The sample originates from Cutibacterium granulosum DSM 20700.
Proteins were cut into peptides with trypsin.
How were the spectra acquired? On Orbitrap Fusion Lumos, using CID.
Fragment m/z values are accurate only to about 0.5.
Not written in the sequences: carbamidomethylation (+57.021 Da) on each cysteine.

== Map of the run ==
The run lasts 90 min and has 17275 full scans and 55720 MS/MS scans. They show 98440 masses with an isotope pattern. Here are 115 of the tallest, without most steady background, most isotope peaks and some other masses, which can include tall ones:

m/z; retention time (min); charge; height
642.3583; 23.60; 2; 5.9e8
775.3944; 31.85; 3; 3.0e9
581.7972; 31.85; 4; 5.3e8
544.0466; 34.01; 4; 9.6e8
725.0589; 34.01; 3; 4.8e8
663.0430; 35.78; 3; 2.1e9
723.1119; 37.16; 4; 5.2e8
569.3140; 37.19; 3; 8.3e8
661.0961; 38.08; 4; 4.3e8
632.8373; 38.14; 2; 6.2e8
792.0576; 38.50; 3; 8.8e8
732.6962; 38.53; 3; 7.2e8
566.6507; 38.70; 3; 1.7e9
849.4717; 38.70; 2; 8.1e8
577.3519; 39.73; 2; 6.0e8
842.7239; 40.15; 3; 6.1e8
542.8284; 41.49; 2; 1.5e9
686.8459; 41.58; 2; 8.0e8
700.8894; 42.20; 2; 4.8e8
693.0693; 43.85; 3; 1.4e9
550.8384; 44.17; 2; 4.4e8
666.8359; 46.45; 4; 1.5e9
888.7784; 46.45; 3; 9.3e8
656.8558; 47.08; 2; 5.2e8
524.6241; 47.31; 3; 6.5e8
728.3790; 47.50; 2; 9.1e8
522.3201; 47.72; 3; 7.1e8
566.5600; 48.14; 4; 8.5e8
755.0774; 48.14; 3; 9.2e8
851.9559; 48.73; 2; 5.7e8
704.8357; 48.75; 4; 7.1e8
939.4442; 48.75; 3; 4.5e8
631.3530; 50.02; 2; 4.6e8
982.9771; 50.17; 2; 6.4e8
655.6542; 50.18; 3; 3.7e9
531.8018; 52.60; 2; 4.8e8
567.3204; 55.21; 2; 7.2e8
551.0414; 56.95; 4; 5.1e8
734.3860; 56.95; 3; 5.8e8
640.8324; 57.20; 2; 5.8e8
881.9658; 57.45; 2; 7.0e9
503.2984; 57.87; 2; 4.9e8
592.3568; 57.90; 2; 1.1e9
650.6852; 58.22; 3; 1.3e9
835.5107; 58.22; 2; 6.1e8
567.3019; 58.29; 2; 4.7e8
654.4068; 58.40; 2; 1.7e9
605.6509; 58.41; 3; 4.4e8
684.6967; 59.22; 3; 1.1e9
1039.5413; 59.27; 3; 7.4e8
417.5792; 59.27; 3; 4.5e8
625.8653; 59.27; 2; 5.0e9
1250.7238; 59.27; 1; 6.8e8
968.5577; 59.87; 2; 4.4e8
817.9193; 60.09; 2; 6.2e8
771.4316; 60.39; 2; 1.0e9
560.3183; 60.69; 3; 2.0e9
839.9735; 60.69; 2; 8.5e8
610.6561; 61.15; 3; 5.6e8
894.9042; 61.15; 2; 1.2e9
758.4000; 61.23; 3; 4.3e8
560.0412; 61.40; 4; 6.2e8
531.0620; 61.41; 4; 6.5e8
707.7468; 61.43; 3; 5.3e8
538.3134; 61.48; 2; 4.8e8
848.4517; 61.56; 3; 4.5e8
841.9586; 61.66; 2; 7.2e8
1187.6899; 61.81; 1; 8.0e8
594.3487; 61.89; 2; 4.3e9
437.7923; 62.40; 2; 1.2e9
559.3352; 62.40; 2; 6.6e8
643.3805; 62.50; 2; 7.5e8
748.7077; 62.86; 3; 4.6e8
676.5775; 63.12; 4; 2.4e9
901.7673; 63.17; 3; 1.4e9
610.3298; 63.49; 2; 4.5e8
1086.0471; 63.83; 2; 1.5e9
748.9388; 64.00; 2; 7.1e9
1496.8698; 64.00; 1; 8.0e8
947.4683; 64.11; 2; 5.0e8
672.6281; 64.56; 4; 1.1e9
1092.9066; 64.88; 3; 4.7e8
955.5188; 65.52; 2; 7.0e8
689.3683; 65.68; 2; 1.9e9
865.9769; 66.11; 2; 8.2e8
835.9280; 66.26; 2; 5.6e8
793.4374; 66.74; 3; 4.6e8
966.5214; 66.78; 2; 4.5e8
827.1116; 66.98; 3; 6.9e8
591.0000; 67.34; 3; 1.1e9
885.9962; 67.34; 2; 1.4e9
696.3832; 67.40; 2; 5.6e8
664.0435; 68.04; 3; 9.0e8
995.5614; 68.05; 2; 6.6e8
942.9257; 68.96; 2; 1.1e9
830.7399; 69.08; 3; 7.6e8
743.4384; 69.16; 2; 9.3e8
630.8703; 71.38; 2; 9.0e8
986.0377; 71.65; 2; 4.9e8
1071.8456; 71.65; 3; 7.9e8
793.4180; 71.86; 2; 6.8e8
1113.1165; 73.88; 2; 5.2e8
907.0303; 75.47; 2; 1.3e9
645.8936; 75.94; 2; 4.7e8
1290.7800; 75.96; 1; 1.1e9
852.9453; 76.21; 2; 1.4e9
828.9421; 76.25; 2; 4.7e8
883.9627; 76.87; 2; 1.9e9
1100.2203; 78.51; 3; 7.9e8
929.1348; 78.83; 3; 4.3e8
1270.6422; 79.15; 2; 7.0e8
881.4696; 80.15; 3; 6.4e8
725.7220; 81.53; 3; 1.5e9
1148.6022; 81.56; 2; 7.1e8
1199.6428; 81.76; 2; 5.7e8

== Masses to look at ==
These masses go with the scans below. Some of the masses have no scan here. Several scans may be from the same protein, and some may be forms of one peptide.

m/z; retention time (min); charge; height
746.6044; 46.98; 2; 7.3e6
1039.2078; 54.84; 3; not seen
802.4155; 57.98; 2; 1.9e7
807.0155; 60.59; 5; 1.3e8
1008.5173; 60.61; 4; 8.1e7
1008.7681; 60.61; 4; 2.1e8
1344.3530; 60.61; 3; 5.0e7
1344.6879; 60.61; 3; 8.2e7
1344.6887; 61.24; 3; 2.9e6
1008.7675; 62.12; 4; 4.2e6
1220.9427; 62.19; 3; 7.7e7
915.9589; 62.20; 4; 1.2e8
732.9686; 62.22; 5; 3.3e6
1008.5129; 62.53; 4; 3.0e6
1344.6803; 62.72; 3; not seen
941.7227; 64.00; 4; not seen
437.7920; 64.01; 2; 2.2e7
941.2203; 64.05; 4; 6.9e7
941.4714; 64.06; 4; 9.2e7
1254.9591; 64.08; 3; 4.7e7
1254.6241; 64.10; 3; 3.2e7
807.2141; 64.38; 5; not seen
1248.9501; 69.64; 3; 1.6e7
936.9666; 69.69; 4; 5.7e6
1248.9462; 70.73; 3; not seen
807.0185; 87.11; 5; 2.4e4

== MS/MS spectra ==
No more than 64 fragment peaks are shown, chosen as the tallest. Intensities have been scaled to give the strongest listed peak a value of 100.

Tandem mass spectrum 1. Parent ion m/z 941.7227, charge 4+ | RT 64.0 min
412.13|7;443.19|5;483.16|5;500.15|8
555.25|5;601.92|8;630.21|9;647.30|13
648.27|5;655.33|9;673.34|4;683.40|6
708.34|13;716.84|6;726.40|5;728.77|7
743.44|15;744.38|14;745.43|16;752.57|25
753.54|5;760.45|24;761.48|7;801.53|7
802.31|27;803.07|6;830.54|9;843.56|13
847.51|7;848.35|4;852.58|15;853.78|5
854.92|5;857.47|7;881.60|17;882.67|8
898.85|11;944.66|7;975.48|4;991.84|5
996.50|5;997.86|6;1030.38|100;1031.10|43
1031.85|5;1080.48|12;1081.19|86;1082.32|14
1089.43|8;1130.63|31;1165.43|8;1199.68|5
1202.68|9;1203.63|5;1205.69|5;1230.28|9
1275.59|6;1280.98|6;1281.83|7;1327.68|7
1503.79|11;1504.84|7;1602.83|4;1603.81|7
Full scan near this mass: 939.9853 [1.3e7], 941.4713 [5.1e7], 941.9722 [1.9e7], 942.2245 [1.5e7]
Candidate: QDNAAFLSQNITEAVTPTVPEGYVHVYHQYTIR with an M+2 precursor
Chance of being right: 0.70
Close rivals: QDNAAFLSQNITEAVTPTVPEGYVHVYHQ[+0.9840]YTIR with an M+1 precursor - 0.15
Protein: Aminotransferase DegT (L860_08845, A0A9X5LTF0)
Fragment ions for the leading candidate:
m/z 881.60: y14++
m/z 1030.38: y17++
m/z 1080.48: y18++
m/z 1165.43: y20++
m/z 1230.28: y21++
m/z 1280.98: y22++
m/z 500.15: b5
m/z 647.30: b6
m/z 760.45: b7
m/z 847.51: b8
m/z 975.48: b9
m/z 1089.43: b10
m/z 1202.68: b11
m/z 1503.79: b14
m/z 752.57: b14++
m/z 1602.83: b15
m/z 802.31: b15++
m/z 852.58: b16++
m/z 1199.68: y9-NH3
m/z 412.13: b4-NH3
m/z 483.16: b5-NH3
m/z 630.21: b6-NH3
m/z 743.44: b7-NH3
m/z 830.54: b8-NH3
m/z 843.56: b16-H2O++
m/z 648.27: b6 M+1
m/z 761.48: b7 M+1
m/z 848.35: b8 M+1
m/z 1203.63: b11 M+1
m/z 1504.84: b14 M+1

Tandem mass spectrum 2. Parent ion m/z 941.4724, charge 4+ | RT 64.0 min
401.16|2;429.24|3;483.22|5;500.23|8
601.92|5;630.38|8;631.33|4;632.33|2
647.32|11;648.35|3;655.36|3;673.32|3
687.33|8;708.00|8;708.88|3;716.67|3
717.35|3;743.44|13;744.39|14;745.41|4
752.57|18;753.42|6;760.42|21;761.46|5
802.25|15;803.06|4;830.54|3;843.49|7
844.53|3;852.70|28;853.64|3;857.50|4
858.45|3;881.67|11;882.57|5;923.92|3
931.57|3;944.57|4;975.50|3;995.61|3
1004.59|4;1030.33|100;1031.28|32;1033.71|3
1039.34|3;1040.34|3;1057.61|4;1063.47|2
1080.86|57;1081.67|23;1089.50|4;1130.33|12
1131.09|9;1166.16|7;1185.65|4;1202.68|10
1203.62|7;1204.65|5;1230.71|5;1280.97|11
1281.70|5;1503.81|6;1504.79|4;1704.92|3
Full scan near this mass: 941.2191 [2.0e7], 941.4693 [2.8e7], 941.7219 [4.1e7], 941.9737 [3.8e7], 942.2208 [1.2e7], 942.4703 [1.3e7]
Candidate: QDNAAFLSQNITEAVTPTVPEGYVHVYHQ[+0.9840]YTIR
Chance of being right: 0.30
Close rivals: -
Protein: Aminotransferase DegT (L860_08845, A0A9X5LTF0), if the peptide is right
Fragment ions:
m/z 931.57: y15++
m/z 1030.33: y17++
m/z 687.33: y17+++
m/z 1166.16: y20++
m/z 1230.71: y21++
m/z 1280.97: y22++
m/z 429.24: b4
m/z 500.23: b5
m/z 647.32: b6
m/z 760.42: b7
m/z 975.50: b9
m/z 1089.50: b10
m/z 1202.68: b11
m/z 1503.81: b14
m/z 752.57: b14++
m/z 802.25: b15++
m/z 852.70: b16++
m/z 483.22: b5-NH3
m/z 630.38: b6-NH3
m/z 743.44: b7-NH3
m/z 1185.65: b11-NH3
m/z 843.49: b16-H2O++
m/z 1080.86: y18++ or y8
m/z 631.33: b6-NH3 M+1
m/z 648.35: b6 M+1
m/z 761.46: b7 M+1
m/z 1203.62: b11 M+1
m/z 1504.79: b14 M+1

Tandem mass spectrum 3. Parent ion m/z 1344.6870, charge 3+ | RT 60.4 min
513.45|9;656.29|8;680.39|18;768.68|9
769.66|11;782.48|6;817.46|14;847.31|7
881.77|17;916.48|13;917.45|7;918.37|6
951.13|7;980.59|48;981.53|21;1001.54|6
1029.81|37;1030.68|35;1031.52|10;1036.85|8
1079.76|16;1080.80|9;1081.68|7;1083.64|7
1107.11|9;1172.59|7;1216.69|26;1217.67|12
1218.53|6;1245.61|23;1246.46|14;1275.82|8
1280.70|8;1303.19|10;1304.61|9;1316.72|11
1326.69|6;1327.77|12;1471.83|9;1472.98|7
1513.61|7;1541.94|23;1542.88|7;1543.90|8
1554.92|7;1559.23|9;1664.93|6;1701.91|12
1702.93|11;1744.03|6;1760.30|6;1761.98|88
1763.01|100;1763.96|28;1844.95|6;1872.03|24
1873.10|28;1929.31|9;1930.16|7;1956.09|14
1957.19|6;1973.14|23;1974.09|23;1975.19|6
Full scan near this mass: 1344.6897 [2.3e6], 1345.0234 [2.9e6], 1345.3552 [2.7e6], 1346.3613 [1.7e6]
Candidate: IRQDNAAFLSQNITEAVTPTVPEGYVHVYHQYTIR with an M+1 precursor
Chance of being right: 0.45
Close rivals: IRQDN[+0.9840]AAFLSQNITEAVTPTVPEGYVHVYHQYTIR - 0.25
Protein: Aminotransferase DegT (L860_08845, A0A9X5LTF0), if the peptide is right
Fragment ions for the leading candidate:
m/z 817.46: y6
m/z 980.59: y7
m/z 1079.76: y8
m/z 1216.69: y9
m/z 768.68: y12++
m/z 1664.93: y13
m/z 1761.98: y14
m/z 881.77: y14++
m/z 1029.81: y17++
m/z 1280.70: y22++
m/z 1760.30: y31++
m/z 513.45: b4
m/z 916.48: b8
m/z 1471.83: b13
m/z 1701.91: b15
m/z 1872.03: b17
m/z 1973.14: b18
m/z 1929.31: b34++
m/z 1744.03: y14-H2O
m/z 1554.92: b14-H2O
m/z 1956.09: b18-NH3
m/z 680.39: y5 or b6-H2O
m/z 917.45: b8 M+1
m/z 981.53: y7 M+1
m/z 1217.67: y9 M+1
m/z 1472.98: b13 M+1
m/z 1763.01: y14 M+1
m/z 1873.10: b17 M+1
m/z 1957.19: b18-NH3 M+1
m/z 1974.09: b18 M+1

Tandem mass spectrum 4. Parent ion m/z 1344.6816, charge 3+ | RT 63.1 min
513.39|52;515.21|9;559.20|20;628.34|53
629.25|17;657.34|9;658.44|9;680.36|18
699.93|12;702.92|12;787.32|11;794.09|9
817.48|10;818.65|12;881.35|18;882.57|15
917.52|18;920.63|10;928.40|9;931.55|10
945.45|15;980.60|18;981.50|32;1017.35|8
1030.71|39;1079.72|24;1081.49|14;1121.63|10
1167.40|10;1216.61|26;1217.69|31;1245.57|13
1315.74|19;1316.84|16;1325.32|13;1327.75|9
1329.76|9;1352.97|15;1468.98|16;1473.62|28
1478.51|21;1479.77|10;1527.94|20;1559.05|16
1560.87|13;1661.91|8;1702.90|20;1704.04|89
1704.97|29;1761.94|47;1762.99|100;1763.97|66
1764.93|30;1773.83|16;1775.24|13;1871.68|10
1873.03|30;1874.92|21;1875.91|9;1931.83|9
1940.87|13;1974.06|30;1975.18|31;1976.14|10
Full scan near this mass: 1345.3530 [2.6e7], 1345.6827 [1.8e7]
Candidate: IRQDN[+0.9840]AAFLSQNITEAVTPTVPEGYVHVYHQYTIR
Chance of being right: 0.75
Close rivals: IRQ[+0.9840]DNAAFLSQNITEAVTPTVPEGYVHVYHQYTIR - 0.15
Protein: Aminotransferase DegT (L860_08845, A0A9X5LTF0)
Fragment ions for the leading candidate:
m/z 817.48: y6
m/z 980.60: y7
m/z 1079.72: y8
m/z 1216.61: y9
m/z 1315.74: y10
m/z 658.44: y10++
m/z 1761.94: y14
m/z 981.50: y16++
m/z 513.39: b4
m/z 628.34: b5
m/z 917.52: b8
m/z 1245.57: b11
m/z 1773.83: b16
m/z 1974.06: b18
m/z 1217.69: a11
m/z 680.36: y5 or b12++
m/z 1702.90: b15 or y30++
m/z 1873.03: b17 or b33++
m/z 629.25: b5 M+1
m/z 1316.84: y10 M+1
m/z 1975.18: b18 M+1

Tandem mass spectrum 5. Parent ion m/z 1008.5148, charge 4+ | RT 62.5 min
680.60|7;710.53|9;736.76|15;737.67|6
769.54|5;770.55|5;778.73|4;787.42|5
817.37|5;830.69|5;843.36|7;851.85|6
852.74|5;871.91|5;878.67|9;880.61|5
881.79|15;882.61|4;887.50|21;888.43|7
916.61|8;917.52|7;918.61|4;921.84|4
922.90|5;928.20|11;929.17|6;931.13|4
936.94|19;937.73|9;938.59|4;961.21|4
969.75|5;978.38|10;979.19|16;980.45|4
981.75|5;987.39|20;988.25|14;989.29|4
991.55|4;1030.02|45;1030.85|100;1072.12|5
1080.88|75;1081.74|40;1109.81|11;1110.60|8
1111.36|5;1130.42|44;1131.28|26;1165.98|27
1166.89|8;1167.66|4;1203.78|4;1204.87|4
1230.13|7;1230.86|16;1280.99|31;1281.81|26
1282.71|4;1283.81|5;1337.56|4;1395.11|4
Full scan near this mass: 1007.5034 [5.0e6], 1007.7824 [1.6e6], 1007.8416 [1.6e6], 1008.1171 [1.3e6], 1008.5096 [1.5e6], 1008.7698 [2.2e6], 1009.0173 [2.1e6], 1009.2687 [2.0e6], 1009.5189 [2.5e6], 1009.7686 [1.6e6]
Candidate: IRQDNAAFLSQNITEAVTPTVPEGYVHVYHQYTIR
Chance of being right: 0.90
Close rivals: -
Protein: Aminotransferase DegT (L860_08845, A0A9X5LTF0)
Fragment ions:
m/z 817.37: y6
m/z 980.45: y7
m/z 881.79: y14++
m/z 1030.02: y17++
m/z 1080.88: y18++
m/z 1130.42: y19++
m/z 1165.98: y20++
m/z 1230.13: y21++
m/z 1280.99: y22++
m/z 769.54: b7
m/z 916.61: b8
m/z 736.76: b13++
m/z 936.94: b17++
m/z 987.39: b18++

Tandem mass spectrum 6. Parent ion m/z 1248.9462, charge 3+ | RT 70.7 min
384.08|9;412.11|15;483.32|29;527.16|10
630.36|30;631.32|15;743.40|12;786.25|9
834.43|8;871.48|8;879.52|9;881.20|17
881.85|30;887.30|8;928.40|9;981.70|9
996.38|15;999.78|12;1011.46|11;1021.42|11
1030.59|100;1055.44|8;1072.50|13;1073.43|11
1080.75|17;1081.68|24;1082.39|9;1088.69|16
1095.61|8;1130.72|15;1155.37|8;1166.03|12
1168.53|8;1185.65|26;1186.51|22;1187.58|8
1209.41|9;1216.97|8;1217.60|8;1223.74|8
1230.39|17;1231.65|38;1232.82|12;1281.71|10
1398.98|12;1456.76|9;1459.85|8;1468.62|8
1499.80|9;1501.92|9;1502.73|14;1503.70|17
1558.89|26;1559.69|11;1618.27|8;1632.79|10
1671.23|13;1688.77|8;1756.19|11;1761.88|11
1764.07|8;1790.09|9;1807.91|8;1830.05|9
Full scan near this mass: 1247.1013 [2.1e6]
Against scan 5, the neutral mass is about 286.21 Da lighter. Recurring here: that scan's y18++, y20++ and y21++. Moved by the same mass: scan 5's b7 to 483.32 (b5 here), b8 to 630.36 (b6 here).
Candidate: [-17.0265]-QDNAAFLSQNITEAVTPTVPEGYVHVYHQYTIR
Chance of being right: 0.90
Close rivals: -
Protein: Aminotransferase DegT (L860_08845, A0A9X5LTF0)
Fragment ions:
m/z 1761.88: y14
m/z 981.70: y16++
m/z 1080.75: y18++
m/z 1166.03: y20++
m/z 1230.39: y21++
m/z 1501.92: y26++
m/z 1088.69: y28+++
m/z 412.11: b4
m/z 483.32: b5
m/z 630.36: b6
m/z 743.40: b7
m/z 1072.50: b10
m/z 1185.65: b11
m/z 1055.44: b10-NH3
m/z 1168.53: b11-NH3
m/z 1468.62: b14-H2O
m/z 631.32: b6 M+1
m/z 1073.43: b10 M+1
m/z 1186.51: b11 M+1

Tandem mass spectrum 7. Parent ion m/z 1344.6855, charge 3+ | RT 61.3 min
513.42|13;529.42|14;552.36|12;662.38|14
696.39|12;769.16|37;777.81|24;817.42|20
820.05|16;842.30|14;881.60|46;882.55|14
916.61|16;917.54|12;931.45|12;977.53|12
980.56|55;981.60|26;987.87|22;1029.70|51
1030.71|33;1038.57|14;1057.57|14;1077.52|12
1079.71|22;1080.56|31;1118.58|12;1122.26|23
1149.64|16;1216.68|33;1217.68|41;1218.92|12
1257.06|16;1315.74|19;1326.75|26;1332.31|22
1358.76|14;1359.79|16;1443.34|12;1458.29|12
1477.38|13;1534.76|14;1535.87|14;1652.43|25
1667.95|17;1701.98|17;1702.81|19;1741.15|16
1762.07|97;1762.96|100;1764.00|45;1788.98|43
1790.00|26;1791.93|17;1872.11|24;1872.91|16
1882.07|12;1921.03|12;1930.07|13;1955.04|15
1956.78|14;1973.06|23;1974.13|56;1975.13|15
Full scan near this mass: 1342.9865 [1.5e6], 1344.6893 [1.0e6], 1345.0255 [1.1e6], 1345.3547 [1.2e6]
Candidate: IRQDN[+0.9840]AAFLSQNITEAVTPTVPEGYVHVYHQYTIR
Chance of being right: 0.40
Close rivals: IRQ[+0.9840]DNAAFLSQNITEAVTPTVPEGYVHVYHQYTIR - 0.20; IRQDNAAFLSQN[+0.9840]ITEAVTPTVPEGYVHVYHQYTIR - 0.10
Protein: Aminotransferase DegT (L860_08845, A0A9X5LTF0), if the peptide is right
Fragment ions for the leading candidate:
m/z 552.36: y4
m/z 817.42: y6
m/z 980.56: y7
m/z 1079.71: y8
m/z 1216.68: y9
m/z 1315.74: y10
m/z 1535.87: y12
m/z 1762.07: y14
m/z 881.60: y14++
m/z 1080.56: y18++
m/z 777.81: y20+++
m/z 1458.29: y25++
m/z 1882.07: y33++
m/z 513.42: b4
m/z 1359.79: b12
m/z 1974.13: b18
m/z 987.87: b18++
m/z 1477.38: b27++
m/z 1118.58: b30+++
m/z 1741.15: b31++
m/z 662.38: y5-H2O
m/z 981.60: y7 M+1
m/z 1762.96: y14 M+1
m/z 1975.13: b18 M+1

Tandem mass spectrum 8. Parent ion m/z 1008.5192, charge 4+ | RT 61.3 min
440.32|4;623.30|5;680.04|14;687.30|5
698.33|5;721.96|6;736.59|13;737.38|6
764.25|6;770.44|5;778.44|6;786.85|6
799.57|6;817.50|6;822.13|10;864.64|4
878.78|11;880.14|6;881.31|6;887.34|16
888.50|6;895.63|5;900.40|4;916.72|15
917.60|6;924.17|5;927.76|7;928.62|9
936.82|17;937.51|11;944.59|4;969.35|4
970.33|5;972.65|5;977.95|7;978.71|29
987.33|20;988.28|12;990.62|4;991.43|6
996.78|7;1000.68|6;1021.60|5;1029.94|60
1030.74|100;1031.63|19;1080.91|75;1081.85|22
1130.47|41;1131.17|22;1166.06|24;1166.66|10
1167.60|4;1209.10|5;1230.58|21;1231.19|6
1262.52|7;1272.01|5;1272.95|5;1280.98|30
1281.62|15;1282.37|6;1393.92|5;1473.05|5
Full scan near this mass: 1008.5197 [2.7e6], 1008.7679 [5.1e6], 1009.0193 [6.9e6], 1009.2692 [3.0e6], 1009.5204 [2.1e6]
The same precursor as scan 5. Shared peaks include scan 5's b17++, b18++, y6, y18++, y19++, y20++, y21++ and y22++.
Candidate: IRQDNAAFLSQNITEAVTPTVPEGYVHVYHQYTIR
Chance of being right: 0.90
Close rivals: -
Protein: Aminotransferase DegT (L860_08845, A0A9X5LTF0)
Fragment ions:
m/z 817.50: y6
m/z 1080.91: y18++
m/z 1130.47: y19++
m/z 1166.06: y20++
m/z 1230.58: y21++
m/z 1280.98: y22++
m/z 916.72: b8
m/z 680.04: b12++
m/z 736.59: b13++
m/z 887.34: b16++
m/z 936.82: b17++
m/z 987.33: b18++
m/z 799.57: y6-H2O
m/z 1029.94: b9 or y17++
m/z 917.60: b8 M+1

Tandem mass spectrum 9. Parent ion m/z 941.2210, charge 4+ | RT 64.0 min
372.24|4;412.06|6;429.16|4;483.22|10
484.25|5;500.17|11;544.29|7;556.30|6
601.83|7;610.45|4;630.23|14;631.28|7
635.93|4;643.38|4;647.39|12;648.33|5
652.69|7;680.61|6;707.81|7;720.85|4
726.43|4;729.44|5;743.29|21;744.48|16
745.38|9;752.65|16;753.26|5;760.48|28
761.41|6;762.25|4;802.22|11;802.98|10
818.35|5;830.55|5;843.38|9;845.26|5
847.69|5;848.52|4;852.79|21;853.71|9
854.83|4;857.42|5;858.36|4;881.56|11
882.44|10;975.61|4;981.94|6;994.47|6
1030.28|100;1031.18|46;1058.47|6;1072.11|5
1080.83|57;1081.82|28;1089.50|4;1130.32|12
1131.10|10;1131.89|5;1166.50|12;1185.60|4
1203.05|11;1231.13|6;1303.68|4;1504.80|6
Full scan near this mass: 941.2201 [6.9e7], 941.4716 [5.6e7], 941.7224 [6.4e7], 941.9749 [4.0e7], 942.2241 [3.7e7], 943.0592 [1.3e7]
Against scan 6, this peptide measures about 17.04 Da heavier. Recurring here: that scan's y18++. Moved by the same mass: scan 6's b4 to 429.16, b5 to 500.17, b6 to 647.39, b7 to 760.48, b10 to 1089.50.
Candidate: QDNAAFLSQNITEAVTPTVPEGYVHVYHQYTIR
Chance of being right: 0.90
Close rivals: -
Protein: Aminotransferase DegT (L860_08845, A0A9X5LTF0)
Fragment ions:
m/z 680.61: y5
m/z 881.56: y14++
m/z 1030.28: y17++
m/z 1080.83: y18++
m/z 1130.32: y19++
m/z 429.16: b4
m/z 500.17: b5
m/z 647.39: b6
m/z 760.48: b7
m/z 975.61: b9
m/z 1089.50: b10
m/z 1303.68: b12
m/z 752.65: b14++
m/z 802.22: b15++
m/z 852.79: b16++
m/z 483.22: b5-NH3
m/z 630.23: b6-NH3
m/z 830.55: b8-NH3
m/z 1185.60: b11-NH3
m/z 843.38: b16-H2O++
m/z 631.28: b6-NH3 M+1
m/z 648.33: b6 M+1
m/z 761.41: b7 M+1

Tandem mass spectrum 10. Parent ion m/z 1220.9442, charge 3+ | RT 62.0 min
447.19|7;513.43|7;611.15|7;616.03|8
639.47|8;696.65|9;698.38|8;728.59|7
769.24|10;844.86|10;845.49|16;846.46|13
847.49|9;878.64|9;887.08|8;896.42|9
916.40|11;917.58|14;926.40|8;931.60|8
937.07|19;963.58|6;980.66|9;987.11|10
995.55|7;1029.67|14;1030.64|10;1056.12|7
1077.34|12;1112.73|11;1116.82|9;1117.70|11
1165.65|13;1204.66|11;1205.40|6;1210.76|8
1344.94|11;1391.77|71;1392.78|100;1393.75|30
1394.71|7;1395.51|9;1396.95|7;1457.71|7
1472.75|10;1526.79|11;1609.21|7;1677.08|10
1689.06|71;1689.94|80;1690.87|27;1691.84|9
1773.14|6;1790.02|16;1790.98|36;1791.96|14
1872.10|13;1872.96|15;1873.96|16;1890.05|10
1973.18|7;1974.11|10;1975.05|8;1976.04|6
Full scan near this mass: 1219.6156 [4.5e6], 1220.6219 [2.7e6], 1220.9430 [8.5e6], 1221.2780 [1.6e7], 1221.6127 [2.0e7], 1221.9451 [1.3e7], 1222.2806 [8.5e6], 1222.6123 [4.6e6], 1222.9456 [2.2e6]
Compared with scan 5, this peptide measures about 370.22 Da lighter. Recurring here: scan 5's b18++. Shifted by that mass, divided by the ion's charge: scan 5's y6 to 447.19 (y3 here), y14++ to 696.65 (y11++ here), y20++ to 980.66 (y17++ here).
Candidate: IRQDNAAFLSQNITEAVTPTVPEGYVHVYHQY
Chance of being right: 0.90
Close rivals: -
Protein: Aminotransferase DegT (L860_08845, A0A9X5LTF0)
Fragment ions:
m/z 447.19: y3
m/z 846.46: y6
m/z 1165.65: y9
m/z 1391.77: y11
m/z 696.65: y11++
m/z 1689.06: y14
m/z 1790.02: y15
m/z 980.66: y17++
m/z 513.43: b4
m/z 698.38: b6
m/z 1029.67: b9
m/z 1116.82: b10
m/z 1773.14: b16
m/z 887.08: b16++
m/z 1872.10: b17
m/z 1973.18: b18
m/z 987.11: b18++
m/z 1472.75: y12-H2O
m/z 1077.34: b20-H2O++
m/z 847.49: y6 M+1
m/z 1030.64: b9 M+1
m/z 1689.94: y14 M+1
m/z 1872.96: b17 M+1
m/z 1974.11: b18 M+1

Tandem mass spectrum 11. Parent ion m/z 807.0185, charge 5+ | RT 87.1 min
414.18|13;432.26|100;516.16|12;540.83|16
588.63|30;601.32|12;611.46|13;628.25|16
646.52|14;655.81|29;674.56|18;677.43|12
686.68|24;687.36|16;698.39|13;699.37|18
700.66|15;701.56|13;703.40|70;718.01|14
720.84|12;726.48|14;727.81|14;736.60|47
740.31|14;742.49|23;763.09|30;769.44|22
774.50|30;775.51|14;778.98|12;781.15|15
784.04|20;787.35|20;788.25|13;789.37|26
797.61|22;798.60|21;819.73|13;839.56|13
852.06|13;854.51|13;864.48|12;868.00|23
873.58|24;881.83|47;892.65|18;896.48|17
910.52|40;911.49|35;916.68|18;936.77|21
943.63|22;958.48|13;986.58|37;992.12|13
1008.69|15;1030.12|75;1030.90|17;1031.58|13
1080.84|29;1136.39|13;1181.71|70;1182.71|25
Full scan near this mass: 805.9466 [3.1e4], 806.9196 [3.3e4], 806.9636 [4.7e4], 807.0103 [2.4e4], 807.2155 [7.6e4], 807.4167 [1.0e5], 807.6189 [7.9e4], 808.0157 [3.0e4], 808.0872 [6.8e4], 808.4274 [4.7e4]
The same neutral mass as scan 8, at another charge, but 26 min later. The peaks in common include that scan's b13++, b17++ and y18++.
Candidate: IRQDNAAFLSQNITEAVTPTVPEGYVHVYHQYTIR
Chance of being right: 0.90
Close rivals: -
Protein: Aminotransferase DegT (L860_08845, A0A9X5LTF0)
Fragment ions:
m/z 881.83: y14++
m/z 1030.12: y17++
m/z 1080.84: y18++
m/z 698.39: b6
m/z 769.44: b7
m/z 736.60: b13++
m/z 936.77: b17++

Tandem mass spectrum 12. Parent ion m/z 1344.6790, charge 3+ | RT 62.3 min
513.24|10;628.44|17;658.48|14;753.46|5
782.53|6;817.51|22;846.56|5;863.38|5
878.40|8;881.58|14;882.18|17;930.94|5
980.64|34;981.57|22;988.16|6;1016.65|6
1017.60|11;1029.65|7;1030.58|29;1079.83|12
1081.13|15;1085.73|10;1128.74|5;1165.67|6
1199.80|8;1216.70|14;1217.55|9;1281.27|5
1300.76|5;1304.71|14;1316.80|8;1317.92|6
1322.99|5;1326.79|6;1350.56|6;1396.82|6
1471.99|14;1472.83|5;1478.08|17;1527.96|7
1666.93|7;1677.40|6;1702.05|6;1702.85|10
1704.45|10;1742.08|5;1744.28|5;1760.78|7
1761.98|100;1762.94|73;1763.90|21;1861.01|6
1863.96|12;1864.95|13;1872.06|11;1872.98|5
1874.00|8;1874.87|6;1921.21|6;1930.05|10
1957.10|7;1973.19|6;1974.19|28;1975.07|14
Compared with scan 5, the neutral mass is about 0.99 Da heavier. Recurring here: scan 5's y6, y7, y14++ and y20++.
Candidate: IRQDN[+0.9840]AAFLSQNITEAVTPTVPEGYVHVYHQYTIR
Chance of being right: 0.60
Close rivals: IRQ[+0.9840]DNAAFLSQNITEAVTPTVPEGYVHVYHQYTIR - 0.05
Protein: Aminotransferase DegT (L860_08845, A0A9X5LTF0), if the peptide is right
Fragment ions for the leading candidate:
m/z 817.51: y6
m/z 980.64: y7
m/z 1079.83: y8
m/z 1216.70: y9
m/z 658.48: y10++
m/z 1761.98: y14
m/z 881.58: y14++
m/z 1861.01: y15
m/z 1165.67: y20++
m/z 513.24: b4
m/z 628.44: b5
m/z 1974.19: b18
m/z 753.46: b7-NH3
m/z 1957.10: b18-NH3
m/z 1863.96: b33-H2O++
m/z 1702.85: b15 or y30++
m/z 981.57: y7 M+1
m/z 1217.55: y9 M+1
m/z 1762.94: y14 M+1
m/z 1975.07: b18 M+1

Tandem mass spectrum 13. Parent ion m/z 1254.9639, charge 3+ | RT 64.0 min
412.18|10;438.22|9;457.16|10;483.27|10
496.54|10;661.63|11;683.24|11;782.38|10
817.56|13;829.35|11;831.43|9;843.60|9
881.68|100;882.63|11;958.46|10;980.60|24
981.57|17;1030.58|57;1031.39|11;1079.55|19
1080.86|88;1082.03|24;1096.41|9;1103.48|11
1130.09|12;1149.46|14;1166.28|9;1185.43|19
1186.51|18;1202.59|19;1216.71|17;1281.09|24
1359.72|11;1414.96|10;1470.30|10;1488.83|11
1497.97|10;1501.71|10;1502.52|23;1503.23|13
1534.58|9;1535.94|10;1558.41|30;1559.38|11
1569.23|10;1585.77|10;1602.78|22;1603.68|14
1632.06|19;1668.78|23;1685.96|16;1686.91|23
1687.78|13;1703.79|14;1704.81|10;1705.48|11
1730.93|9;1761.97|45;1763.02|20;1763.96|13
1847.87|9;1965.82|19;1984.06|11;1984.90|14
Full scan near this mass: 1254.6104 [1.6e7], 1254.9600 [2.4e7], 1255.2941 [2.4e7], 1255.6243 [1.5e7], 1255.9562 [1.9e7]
Candidate: QDNAAFLSQNITEAVTPTVPEGYVHVYHQYTIR with an M+1 precursor
Chance of being right: 0.80
Close rivals: -
Protein: Aminotransferase DegT (L860_08845, A0A9X5LTF0), if the peptide is right
Fragment ions:
m/z 817.56: y6
m/z 980.60: y7
m/z 1079.55: y8
m/z 1216.71: y9
m/z 1761.97: y14
m/z 881.68: y14++
m/z 1080.86: y18++
m/z 1130.09: y19++
m/z 1281.09: y22++
m/z 1501.71: y26++
m/z 1558.41: y27++
m/z 1632.06: y28++
m/z 1202.59: b11
m/z 1602.78: b15
m/z 1703.79: b16
m/z 412.18: b4-NH3
m/z 483.27: b5-NH3
m/z 829.35: b8-H2O
m/z 958.46: b9-NH3
m/z 1585.77: b15-NH3
m/z 843.60: b16-H2O++
m/z 1603.68: b15 M+1
m/z 1704.81: b16 M+1
m/z 1763.02: y14 M+1

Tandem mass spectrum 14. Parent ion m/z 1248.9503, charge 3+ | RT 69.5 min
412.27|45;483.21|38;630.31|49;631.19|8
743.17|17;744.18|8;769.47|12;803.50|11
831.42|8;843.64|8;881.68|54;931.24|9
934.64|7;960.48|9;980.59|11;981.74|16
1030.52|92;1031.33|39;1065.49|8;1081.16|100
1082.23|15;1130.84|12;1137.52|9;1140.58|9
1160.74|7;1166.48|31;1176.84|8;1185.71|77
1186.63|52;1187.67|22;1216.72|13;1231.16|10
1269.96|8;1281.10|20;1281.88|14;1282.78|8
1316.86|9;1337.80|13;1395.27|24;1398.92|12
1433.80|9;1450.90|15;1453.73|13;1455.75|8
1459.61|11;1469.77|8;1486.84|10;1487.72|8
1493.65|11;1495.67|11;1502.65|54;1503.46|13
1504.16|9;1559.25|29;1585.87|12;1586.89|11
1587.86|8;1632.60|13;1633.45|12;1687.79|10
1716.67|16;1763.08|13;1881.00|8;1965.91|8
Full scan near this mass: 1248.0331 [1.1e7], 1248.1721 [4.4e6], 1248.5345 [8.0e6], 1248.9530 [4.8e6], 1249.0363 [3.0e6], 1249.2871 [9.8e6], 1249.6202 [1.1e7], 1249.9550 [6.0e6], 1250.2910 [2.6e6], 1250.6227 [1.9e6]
The same precursor as scan 6. Shared peaks include that scan's b4, b5, b6, b11 and y16++.
Candidate: [-17.0265]-QDNAAFLSQNITEAVTPTVPEGYVHVYHQYTIR
Chance of being right: 0.90
Close rivals: -
Protein: Aminotransferase DegT (L860_08845, A0A9X5LTF0)
Fragment ions:
m/z 980.59: y7
m/z 1216.72: y9
m/z 881.68: y14++
m/z 931.24: y15++
m/z 981.74: y16++
m/z 1281.10: y22++
m/z 412.27: b4
m/z 483.21: b5
m/z 630.31: b6
m/z 1185.71: b11
m/z 1486.84: b14
m/z 1585.87: b15
m/z 1065.49: b29+++
m/z 1469.77: b14-NH3
m/z 1455.75: b27-H2O++
m/z 631.19: b6 M+1
m/z 1186.63: b11 M+1
m/z 1487.72: b14 M+1
m/z 1586.89: b15 M+1

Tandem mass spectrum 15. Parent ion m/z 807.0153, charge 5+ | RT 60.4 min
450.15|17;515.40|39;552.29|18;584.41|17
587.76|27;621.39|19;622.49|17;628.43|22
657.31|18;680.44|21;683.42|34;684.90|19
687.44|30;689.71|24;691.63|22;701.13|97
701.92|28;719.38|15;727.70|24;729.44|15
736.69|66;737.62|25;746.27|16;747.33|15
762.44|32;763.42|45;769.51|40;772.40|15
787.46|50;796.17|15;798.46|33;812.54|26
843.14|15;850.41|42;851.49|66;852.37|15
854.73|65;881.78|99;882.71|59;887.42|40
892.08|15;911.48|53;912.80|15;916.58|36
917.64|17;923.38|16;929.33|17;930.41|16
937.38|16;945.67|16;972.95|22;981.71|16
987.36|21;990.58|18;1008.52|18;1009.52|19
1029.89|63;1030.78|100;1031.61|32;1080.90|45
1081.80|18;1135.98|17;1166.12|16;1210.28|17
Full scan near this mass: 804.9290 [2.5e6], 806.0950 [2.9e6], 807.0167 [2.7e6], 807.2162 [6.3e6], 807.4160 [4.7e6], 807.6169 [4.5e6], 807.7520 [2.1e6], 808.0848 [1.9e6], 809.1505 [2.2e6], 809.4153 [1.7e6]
Same neutral mass as scan 8, at another charge. The peaks in common include scan 8's b8, b13++, b18++ and y18++.
Candidate: IRQDNAAFLSQNITEAVTPTVPEGYVHVYHQYTIR
Chance of being right: 0.90
Close rivals: -
Protein: Aminotransferase DegT (L860_08845, A0A9X5LTF0)
Fragment ions:
m/z 552.29: y4
m/z 680.44: y5
m/z 881.78: y14++
m/z 981.71: y16++
m/z 687.44: y17+++
m/z 1080.90: y18++
m/z 892.08: y23+++
m/z 769.51: b7
m/z 916.58: b8
m/z 515.40: b9++
m/z 736.69: b13++
m/z 851.49: b15++
m/z 987.36: b18++
m/z 1029.89: y17++ or b9
m/z 1135.98: b21++ or y30+++
m/z 917.64: b8 M+1

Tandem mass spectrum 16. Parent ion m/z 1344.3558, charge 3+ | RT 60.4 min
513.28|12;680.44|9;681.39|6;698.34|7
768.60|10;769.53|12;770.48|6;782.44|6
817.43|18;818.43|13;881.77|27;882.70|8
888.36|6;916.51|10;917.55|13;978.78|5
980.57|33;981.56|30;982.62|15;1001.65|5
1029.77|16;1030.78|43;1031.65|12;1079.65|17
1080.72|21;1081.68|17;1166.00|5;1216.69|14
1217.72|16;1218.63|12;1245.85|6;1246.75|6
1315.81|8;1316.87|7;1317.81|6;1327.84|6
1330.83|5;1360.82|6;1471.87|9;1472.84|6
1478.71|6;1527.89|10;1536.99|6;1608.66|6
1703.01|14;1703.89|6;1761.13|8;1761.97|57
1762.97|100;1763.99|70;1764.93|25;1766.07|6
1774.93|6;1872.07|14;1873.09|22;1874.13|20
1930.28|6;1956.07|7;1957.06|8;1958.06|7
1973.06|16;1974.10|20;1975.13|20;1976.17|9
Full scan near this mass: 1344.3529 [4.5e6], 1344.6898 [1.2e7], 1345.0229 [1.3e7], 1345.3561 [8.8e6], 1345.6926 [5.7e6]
Same neutral mass as scan 8, in a different charge state. Recurring here: scan 8's b8, y6, y18++ and y20++.
Candidate: IRQDNAAFLSQNITEAVTPTVPEGYVHVYHQYTIR
Chance of being right: 0.99
Close rivals: -
Protein: Aminotransferase DegT (L860_08845, A0A9X5LTF0)
Fragment ions:
m/z 680.44: y5
m/z 817.43: y6
m/z 980.57: y7
m/z 1079.65: y8
m/z 1216.69: y9
m/z 1315.81: y10
m/z 1478.71: y11
m/z 768.60: y12++
m/z 1761.97: y14
m/z 881.77: y14++
m/z 1080.72: y18++
m/z 1166.00: y20++
m/z 1703.01: y30++
m/z 513.28: b4
m/z 698.34: b6
m/z 769.53: b7
m/z 916.51: b8
m/z 1471.87: b13
m/z 1872.07: b17
m/z 1973.06: b18
m/z 1956.07: b18-NH3
m/z 1330.83: a12
m/z 770.48: b7 M+1
m/z 1316.87: y10 M+1
m/z 1472.84: b13 M+1
m/z 1957.06: b18-NH3 M+1
m/z 1974.10: b18 M+1

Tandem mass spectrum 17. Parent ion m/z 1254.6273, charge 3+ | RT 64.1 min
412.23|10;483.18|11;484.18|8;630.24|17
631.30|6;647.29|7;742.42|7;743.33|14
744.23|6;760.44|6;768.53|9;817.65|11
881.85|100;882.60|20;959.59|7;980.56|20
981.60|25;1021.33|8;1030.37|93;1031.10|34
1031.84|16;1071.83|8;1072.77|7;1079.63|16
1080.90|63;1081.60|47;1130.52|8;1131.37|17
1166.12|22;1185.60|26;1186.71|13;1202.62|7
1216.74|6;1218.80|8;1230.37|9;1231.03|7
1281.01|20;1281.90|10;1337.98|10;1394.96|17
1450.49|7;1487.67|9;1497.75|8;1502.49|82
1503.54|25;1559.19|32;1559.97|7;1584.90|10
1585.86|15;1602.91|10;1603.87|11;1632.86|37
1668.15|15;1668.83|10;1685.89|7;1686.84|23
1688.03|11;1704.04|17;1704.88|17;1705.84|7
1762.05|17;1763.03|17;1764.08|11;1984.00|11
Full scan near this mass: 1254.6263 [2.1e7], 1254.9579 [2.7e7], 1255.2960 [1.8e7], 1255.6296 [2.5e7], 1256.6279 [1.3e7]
Same neutral mass as scan 9, at another charge and at about the same time. Recurring here: that scan's b6, b7, y14++, y17++, y18++ and y19++.
Candidate: QDNAAFLSQNITEAVTPTVPEGYVHVYHQYTIR
Chance of being right: 0.90
Close rivals: -
Protein: Aminotransferase DegT (L860_08845, A0A9X5LTF0)
Fragment ions:
m/z 817.65: y6
m/z 980.56: y7
m/z 1079.63: y8
m/z 1216.74: y9
m/z 768.53: y12++
m/z 1762.05: y14
m/z 881.85: y14++
m/z 981.60: y16++
m/z 1030.37: y17++
m/z 1080.90: y18++
m/z 1130.52: y19++
m/z 1230.37: y21++
m/z 1281.01: y22++
m/z 647.29: b6
m/z 760.44: b7
m/z 1202.62: b11
m/z 1602.91: b15
m/z 1704.04: b16
m/z 1071.83: y18-H2O++
m/z 412.23: b4-NH3
m/z 483.18: b5-NH3
m/z 630.24: b6-NH3
m/z 742.42: b7-H2O
m/z 743.33: b7-NH3
m/z 1185.60: b11-NH3
m/z 1584.90: b15-H2O
m/z 1585.86: b15-NH3
m/z 1685.89: b16-H2O
m/z 631.30: b6-NH3 M+1
m/z 744.23: b7-NH3 M+1
m/z 1186.71: b11-NH3 M+1
m/z 1603.87: b15 M+1
m/z 1704.88: b16 M+1
m/z 1763.03: y14 M+1

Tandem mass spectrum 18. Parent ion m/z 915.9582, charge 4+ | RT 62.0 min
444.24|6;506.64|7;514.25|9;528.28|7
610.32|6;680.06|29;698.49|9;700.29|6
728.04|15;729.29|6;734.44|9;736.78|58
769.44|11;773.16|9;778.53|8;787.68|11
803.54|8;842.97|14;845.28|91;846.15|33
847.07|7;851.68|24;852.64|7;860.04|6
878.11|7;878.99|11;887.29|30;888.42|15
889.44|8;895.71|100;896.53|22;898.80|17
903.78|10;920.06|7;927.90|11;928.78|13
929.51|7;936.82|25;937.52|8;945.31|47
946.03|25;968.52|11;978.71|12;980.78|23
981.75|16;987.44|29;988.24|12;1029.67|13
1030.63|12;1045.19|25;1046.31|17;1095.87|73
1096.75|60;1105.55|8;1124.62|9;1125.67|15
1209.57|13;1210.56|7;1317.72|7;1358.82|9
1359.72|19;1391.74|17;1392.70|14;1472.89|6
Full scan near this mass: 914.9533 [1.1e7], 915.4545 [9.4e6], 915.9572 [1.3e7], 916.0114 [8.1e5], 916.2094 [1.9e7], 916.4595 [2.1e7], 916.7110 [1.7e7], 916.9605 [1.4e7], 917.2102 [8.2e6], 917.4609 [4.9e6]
The same neutral mass as scan 10, at another charge and at about the same time. The peaks in common include scan 10's b16++, b18++, y11 and y17++.
Candidate: IRQDNAAFLSQNITEAVTPTVPEGYVHVYHQY
Chance of being right: 0.90
Close rivals: -
Protein: Aminotransferase DegT (L860_08845, A0A9X5LTF0)
Fragment ions:
m/z 945.31: y7
m/z 1391.74: y11
m/z 845.28: y14++
m/z 895.71: y15++
m/z 980.78: y17++
m/z 1045.19: y18++
m/z 1095.87: y19++
m/z 1209.57: y21++
m/z 769.44: b7
m/z 736.78: b13++
m/z 887.29: b16++
m/z 987.44: b18++
m/z 1358.82: b25++
m/z 680.06: b12++ or b6-H2O
m/z 1392.70: y11 M+1

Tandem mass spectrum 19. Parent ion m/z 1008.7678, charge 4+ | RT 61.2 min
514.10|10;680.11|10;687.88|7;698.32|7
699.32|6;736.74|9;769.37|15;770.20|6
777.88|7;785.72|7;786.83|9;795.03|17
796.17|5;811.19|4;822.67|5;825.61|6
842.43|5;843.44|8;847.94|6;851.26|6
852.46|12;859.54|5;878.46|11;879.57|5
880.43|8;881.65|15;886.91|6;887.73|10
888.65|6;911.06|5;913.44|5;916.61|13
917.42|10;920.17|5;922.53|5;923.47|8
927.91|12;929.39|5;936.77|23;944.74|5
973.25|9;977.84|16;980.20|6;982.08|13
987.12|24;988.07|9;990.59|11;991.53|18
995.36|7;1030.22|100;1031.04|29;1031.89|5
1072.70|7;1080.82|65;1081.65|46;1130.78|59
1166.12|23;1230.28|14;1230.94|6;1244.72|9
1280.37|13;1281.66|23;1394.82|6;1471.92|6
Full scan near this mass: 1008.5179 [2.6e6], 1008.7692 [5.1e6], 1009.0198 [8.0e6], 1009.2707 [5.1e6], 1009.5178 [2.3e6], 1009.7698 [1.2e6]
Candidate: IRQDNAAFLSQNITEAVTPTVPEGYVHVYHQYTIR with an M+1 precursor
Chance of being right: 0.85
Close rivals: -
Protein: Aminotransferase DegT (L860_08845, A0A9X5LTF0)
Fragment ions:
m/z 881.65: y14++
m/z 1030.22: y17++
m/z 1080.82: y18++
m/z 1230.28: y21++
m/z 698.32: b6
m/z 769.37: b7
m/z 916.61: b8
m/z 1244.72: b11
m/z 1471.92: b13
m/z 736.74: b13++
m/z 786.83: b14++
m/z 886.91: b16++
m/z 936.77: b17++
m/z 987.12: b18++
m/z 680.11: b12++ or y5
m/z 927.91: b17-NH3++ or b17-H2O++
m/z 770.20: b7 M+1
m/z 917.42: b8 M+1

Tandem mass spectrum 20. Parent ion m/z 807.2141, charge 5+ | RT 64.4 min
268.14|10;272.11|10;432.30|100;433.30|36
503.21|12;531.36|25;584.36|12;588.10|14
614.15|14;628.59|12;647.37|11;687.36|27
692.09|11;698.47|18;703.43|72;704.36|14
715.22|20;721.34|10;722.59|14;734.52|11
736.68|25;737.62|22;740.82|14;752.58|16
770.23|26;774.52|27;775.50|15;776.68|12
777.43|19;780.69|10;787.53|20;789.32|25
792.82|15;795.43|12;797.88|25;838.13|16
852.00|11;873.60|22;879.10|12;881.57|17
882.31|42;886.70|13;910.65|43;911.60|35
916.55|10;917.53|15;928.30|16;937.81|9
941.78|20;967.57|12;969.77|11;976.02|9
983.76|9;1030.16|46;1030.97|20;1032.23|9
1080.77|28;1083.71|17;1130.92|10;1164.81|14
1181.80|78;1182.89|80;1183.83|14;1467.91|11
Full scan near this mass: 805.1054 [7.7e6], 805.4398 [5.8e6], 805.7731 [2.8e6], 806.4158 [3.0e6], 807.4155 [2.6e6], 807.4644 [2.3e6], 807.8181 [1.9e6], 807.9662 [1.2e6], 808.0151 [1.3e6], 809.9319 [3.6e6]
Candidate: IRQDNAAFLSQN[+0.9840]ITEAVTPTVPEGYVHVYHQYTIR
Chance of being right: 0.20
Close rivals: IRQDNAAFLSQNITEAVTPTVPEGYVHVYHQYTIR with an M+1 precursor - 0.15; IRQDNAAFLSQ[+0.9840]NITEAVTPTVPEGYVHVYHQYTIR - 0.10; IRQDN[+0.9840]AAFLSQNITEAVTPTVPEGYVHVYHQYTIR - 0.05
Protein: Aminotransferase DegT (L860_08845, A0A9X5LTF0), if the peptide is right
Fragment ions for the leading candidate:
m/z 881.57: y14++
m/z 1030.16: y17++
m/z 687.36: y17+++
m/z 1080.77: y18++
m/z 698.47: b6
m/z 916.55: b8
m/z 787.53: b14++
m/z 852.00: b15++

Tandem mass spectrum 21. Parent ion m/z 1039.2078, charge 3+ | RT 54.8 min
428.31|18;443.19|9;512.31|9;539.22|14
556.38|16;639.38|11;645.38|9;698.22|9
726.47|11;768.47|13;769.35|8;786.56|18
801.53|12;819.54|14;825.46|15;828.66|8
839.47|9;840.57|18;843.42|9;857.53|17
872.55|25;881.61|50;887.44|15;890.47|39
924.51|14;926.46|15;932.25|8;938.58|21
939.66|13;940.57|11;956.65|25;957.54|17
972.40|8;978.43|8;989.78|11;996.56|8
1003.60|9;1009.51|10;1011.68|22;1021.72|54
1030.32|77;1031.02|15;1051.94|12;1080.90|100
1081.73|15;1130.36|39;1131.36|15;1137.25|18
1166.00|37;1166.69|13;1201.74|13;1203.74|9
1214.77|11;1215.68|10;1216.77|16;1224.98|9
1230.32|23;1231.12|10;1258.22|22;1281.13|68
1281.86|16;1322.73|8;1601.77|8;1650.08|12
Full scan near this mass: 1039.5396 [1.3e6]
Compared with scan 9, the neutral mass is about 646.25 Da lighter. Recurring here: scan 9's y14++, y17++, y18++ and y19++.
Candidate: LSQNITEAVTPTVPEGYVHVYHQYTIR
Chance of being right: 0.90
Close rivals: -
Protein: Aminotransferase DegT (L860_08845, A0A9X5LTF0)
Fragment ions:
m/z 1216.77: y9
m/z 881.61: y14++
m/z 1030.32: y17++
m/z 1080.90: y18++
m/z 1130.36: y19++
m/z 1166.00: y20++
m/z 1230.32: y21++
m/z 1281.13: y22++
m/z 556.38: b5
m/z 786.56: b7
m/z 857.53: b8
m/z 956.65: b9
m/z 726.47: b14++
m/z 819.54: b16++
m/z 872.55: y14-H2O++
m/z 639.38: b6-H2O
m/z 839.47: b8-H2O
m/z 840.57: b8-NH3
m/z 938.58: b9-H2O
m/z 768.47: b7-H2O or y12++
m/z 939.66: b9-H2O M+1
m/z 957.54: b9 M+1

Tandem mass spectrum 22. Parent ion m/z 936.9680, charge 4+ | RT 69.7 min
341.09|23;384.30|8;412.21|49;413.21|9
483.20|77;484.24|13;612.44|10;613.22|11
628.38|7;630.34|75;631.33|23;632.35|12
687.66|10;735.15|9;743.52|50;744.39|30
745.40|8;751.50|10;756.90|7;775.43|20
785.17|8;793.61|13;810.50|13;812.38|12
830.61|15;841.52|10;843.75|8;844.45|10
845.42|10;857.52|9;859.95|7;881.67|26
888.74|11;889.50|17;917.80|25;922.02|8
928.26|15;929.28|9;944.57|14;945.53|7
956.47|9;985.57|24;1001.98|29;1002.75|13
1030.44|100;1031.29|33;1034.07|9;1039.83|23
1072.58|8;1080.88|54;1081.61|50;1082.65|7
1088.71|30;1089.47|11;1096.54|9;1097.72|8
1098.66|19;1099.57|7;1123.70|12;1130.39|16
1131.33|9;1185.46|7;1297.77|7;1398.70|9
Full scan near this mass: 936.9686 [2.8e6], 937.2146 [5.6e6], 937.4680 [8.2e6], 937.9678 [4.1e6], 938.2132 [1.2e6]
The same neutral mass as scan 14, in a different charge state and at about the same time. The peaks in common include scan 14's b4, b5, b6 and y14++.
Candidate: [-17.0265]-QDNAAFLSQNITEAVTPTVPEGYVHVYHQYTIR
Chance of being right: 0.90
Close rivals: -
Protein: Aminotransferase DegT (L860_08845, A0A9X5LTF0)
Fragment ions:
m/z 881.67: y14++
m/z 1030.44: y17++
m/z 1080.88: y18++
m/z 1130.39: y19++
m/z 341.09: b3
m/z 412.21: b4
m/z 483.20: b5
m/z 630.34: b6
m/z 743.52: b7
m/z 830.61: b8
m/z 1072.58: b10
m/z 1297.77: y10-H2O
m/z 613.22: b6-NH3
m/z 812.38: b8-H2O
m/z 1398.70: b13-NH3
m/z 384.30: a4
m/z 413.21: b4 M+1
m/z 484.24: b5 M+1
m/z 631.33: b6 M+1
m/z 744.39: b7 M+1

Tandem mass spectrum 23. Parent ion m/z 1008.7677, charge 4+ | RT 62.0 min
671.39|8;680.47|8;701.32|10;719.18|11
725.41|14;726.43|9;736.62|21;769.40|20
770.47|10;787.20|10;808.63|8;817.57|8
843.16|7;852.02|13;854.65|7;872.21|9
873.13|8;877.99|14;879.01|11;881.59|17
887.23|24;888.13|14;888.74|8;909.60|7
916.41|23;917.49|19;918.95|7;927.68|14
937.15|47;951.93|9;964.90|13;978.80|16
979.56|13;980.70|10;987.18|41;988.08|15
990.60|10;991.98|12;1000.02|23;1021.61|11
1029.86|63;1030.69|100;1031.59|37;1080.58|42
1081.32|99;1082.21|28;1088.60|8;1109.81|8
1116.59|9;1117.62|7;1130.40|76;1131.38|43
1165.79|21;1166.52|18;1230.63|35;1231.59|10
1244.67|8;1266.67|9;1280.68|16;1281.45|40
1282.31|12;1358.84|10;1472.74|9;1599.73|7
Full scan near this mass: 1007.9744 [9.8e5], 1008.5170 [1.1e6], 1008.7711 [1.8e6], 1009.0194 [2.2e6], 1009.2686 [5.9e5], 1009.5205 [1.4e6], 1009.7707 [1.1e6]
Candidate: IRQDN[+0.9840]AAFLSQNITEAVTPTVPEGYVHVYHQYTIR
Chance of being right: 0.35
Close rivals: IRQ[+0.9840]DNAAFLSQNITEAVTPTVPEGYVHVYHQYTIR - 0.20; IRQDNAAFLSQN[+0.9840]ITEAVTPTVPEGYVHVYHQYTIR - 0.10; IRQDNAAFLSQNITEAVTPTVPEGYVHVYHQYTIR with an M+1 precursor - 0.05
Protein: Aminotransferase DegT (L860_08845, A0A9X5LTF0), if the peptide is right
Fragment ions for the leading candidate:
m/z 680.47: y5
m/z 817.57: y6
m/z 881.59: y14++
m/z 1029.86: y17++
m/z 1080.58: y18++
m/z 1130.40: y19++
m/z 1165.79: y20++
m/z 1280.68: y22++
m/z 1472.74: b13
m/z 852.02: b15++
m/z 937.15: b17++

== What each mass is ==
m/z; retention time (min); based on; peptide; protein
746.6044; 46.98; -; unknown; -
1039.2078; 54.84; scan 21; LSQNITEAVTPTVPEGYVHVYHQYTIR; Aminotransferase DegT (A0A9X5LTF0)
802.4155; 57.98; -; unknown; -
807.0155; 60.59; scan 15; IRQDNAAFLSQNITEAVTPTVPEGYVHVYHQYTIR; Aminotransferase DegT (A0A9X5LTF0)
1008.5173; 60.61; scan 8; IRQDNAAFLSQNITEAVTPTVPEGYVHVYHQYTIR; Aminotransferase DegT (A0A9X5LTF0)
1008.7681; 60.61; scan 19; IRQDNAAFLSQNITEAVTPTVPEGYVHVYHQYTIR with an M+1 precursor; Aminotransferase DegT (A0A9X5LTF0)
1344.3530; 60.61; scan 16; IRQDNAAFLSQNITEAVTPTVPEGYVHVYHQYTIR; Aminotransferase DegT (A0A9X5LTF0)
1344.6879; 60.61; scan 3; IRQDNAAFLSQNITEAVTPTVPEGYVHVYHQYTIR with an M+1 precursor (only a guess); Aminotransferase DegT (A0A9X5LTF0), if the peptide is right
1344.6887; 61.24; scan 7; IRQDN[+0.9840]AAFLSQNITEAVTPTVPEGYVHVYHQYTIR (only a guess); Aminotransferase DegT (A0A9X5LTF0), if the peptide is right
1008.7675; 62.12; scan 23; IRQDN[+0.9840]AAFLSQNITEAVTPTVPEGYVHVYHQYTIR (only a guess); Aminotransferase DegT (A0A9X5LTF0), if the peptide is right
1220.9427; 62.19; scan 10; IRQDNAAFLSQNITEAVTPTVPEGYVHVYHQY; Aminotransferase DegT (A0A9X5LTF0)
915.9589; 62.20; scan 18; IRQDNAAFLSQNITEAVTPTVPEGYVHVYHQY; Aminotransferase DegT (A0A9X5LTF0)
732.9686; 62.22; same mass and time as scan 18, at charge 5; IRQDNAAFLSQNITEAVTPTVPEGYVHVYHQY; Aminotransferase DegT (A0A9X5LTF0)
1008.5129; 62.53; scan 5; IRQDNAAFLSQNITEAVTPTVPEGYVHVYHQYTIR; Aminotransferase DegT (A0A9X5LTF0)
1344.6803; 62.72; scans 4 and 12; IRQDN[+0.9840]AAFLSQNITEAVTPTVPEGYVHVYHQYTIR (site uncertain); Aminotransferase DegT (A0A9X5LTF0)
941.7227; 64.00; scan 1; QDNAAFLSQNITEAVTPTVPEGYVHVYHQYTIR with an M+2 precursor (uncertain); Aminotransferase DegT (A0A9X5LTF0)
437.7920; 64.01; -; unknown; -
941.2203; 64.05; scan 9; QDNAAFLSQNITEAVTPTVPEGYVHVYHQYTIR; Aminotransferase DegT (A0A9X5LTF0)
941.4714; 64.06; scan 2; QDNAAFLSQNITEAVTPTVPEGYVHVYHQ[+0.9840]YTIR (only a guess); Aminotransferase DegT (A0A9X5LTF0), if the peptide is right
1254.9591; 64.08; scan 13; QDNAAFLSQNITEAVTPTVPEGYVHVYHQYTIR with an M+1 precursor (uncertain); Aminotransferase DegT (A0A9X5LTF0), if the peptide is right
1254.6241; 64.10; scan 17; QDNAAFLSQNITEAVTPTVPEGYVHVYHQYTIR; Aminotransferase DegT (A0A9X5LTF0)
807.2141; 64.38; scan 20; IRQDNAAFLSQN[+0.9840]ITEAVTPTVPEGYVHVYHQYTIR (only a guess); Aminotransferase DegT (A0A9X5LTF0), if the peptide is right
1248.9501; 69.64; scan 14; [-17.0265]-QDNAAFLSQNITEAVTPTVPEGYVHVYHQYTIR; Aminotransferase DegT (A0A9X5LTF0)
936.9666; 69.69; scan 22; [-17.0265]-QDNAAFLSQNITEAVTPTVPEGYVHVYHQYTIR; Aminotransferase DegT (A0A9X5LTF0)
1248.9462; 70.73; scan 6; [-17.0265]-QDNAAFLSQNITEAVTPTVPEGYVHVYHQYTIR; Aminotransferase DegT (A0A9X5LTF0)
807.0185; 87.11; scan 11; IRQDNAAFLSQNITEAVTPTVPEGYVHVYHQYTIR; Aminotransferase DegT (A0A9X5LTF0)

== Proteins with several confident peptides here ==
- Scans 1, 4, 5, 6, 8, 9, 10, 11, 14, 15, 16, 17, 18, 19, 21 and 22: 4 peptides of Aminotransferase DegT (L860_08845, A0A9X5LTF0). These scans cover residues 250-284 of its 370 residues. Scans 2, 3, 7, 12, 13, 20 and 23 may belong here too.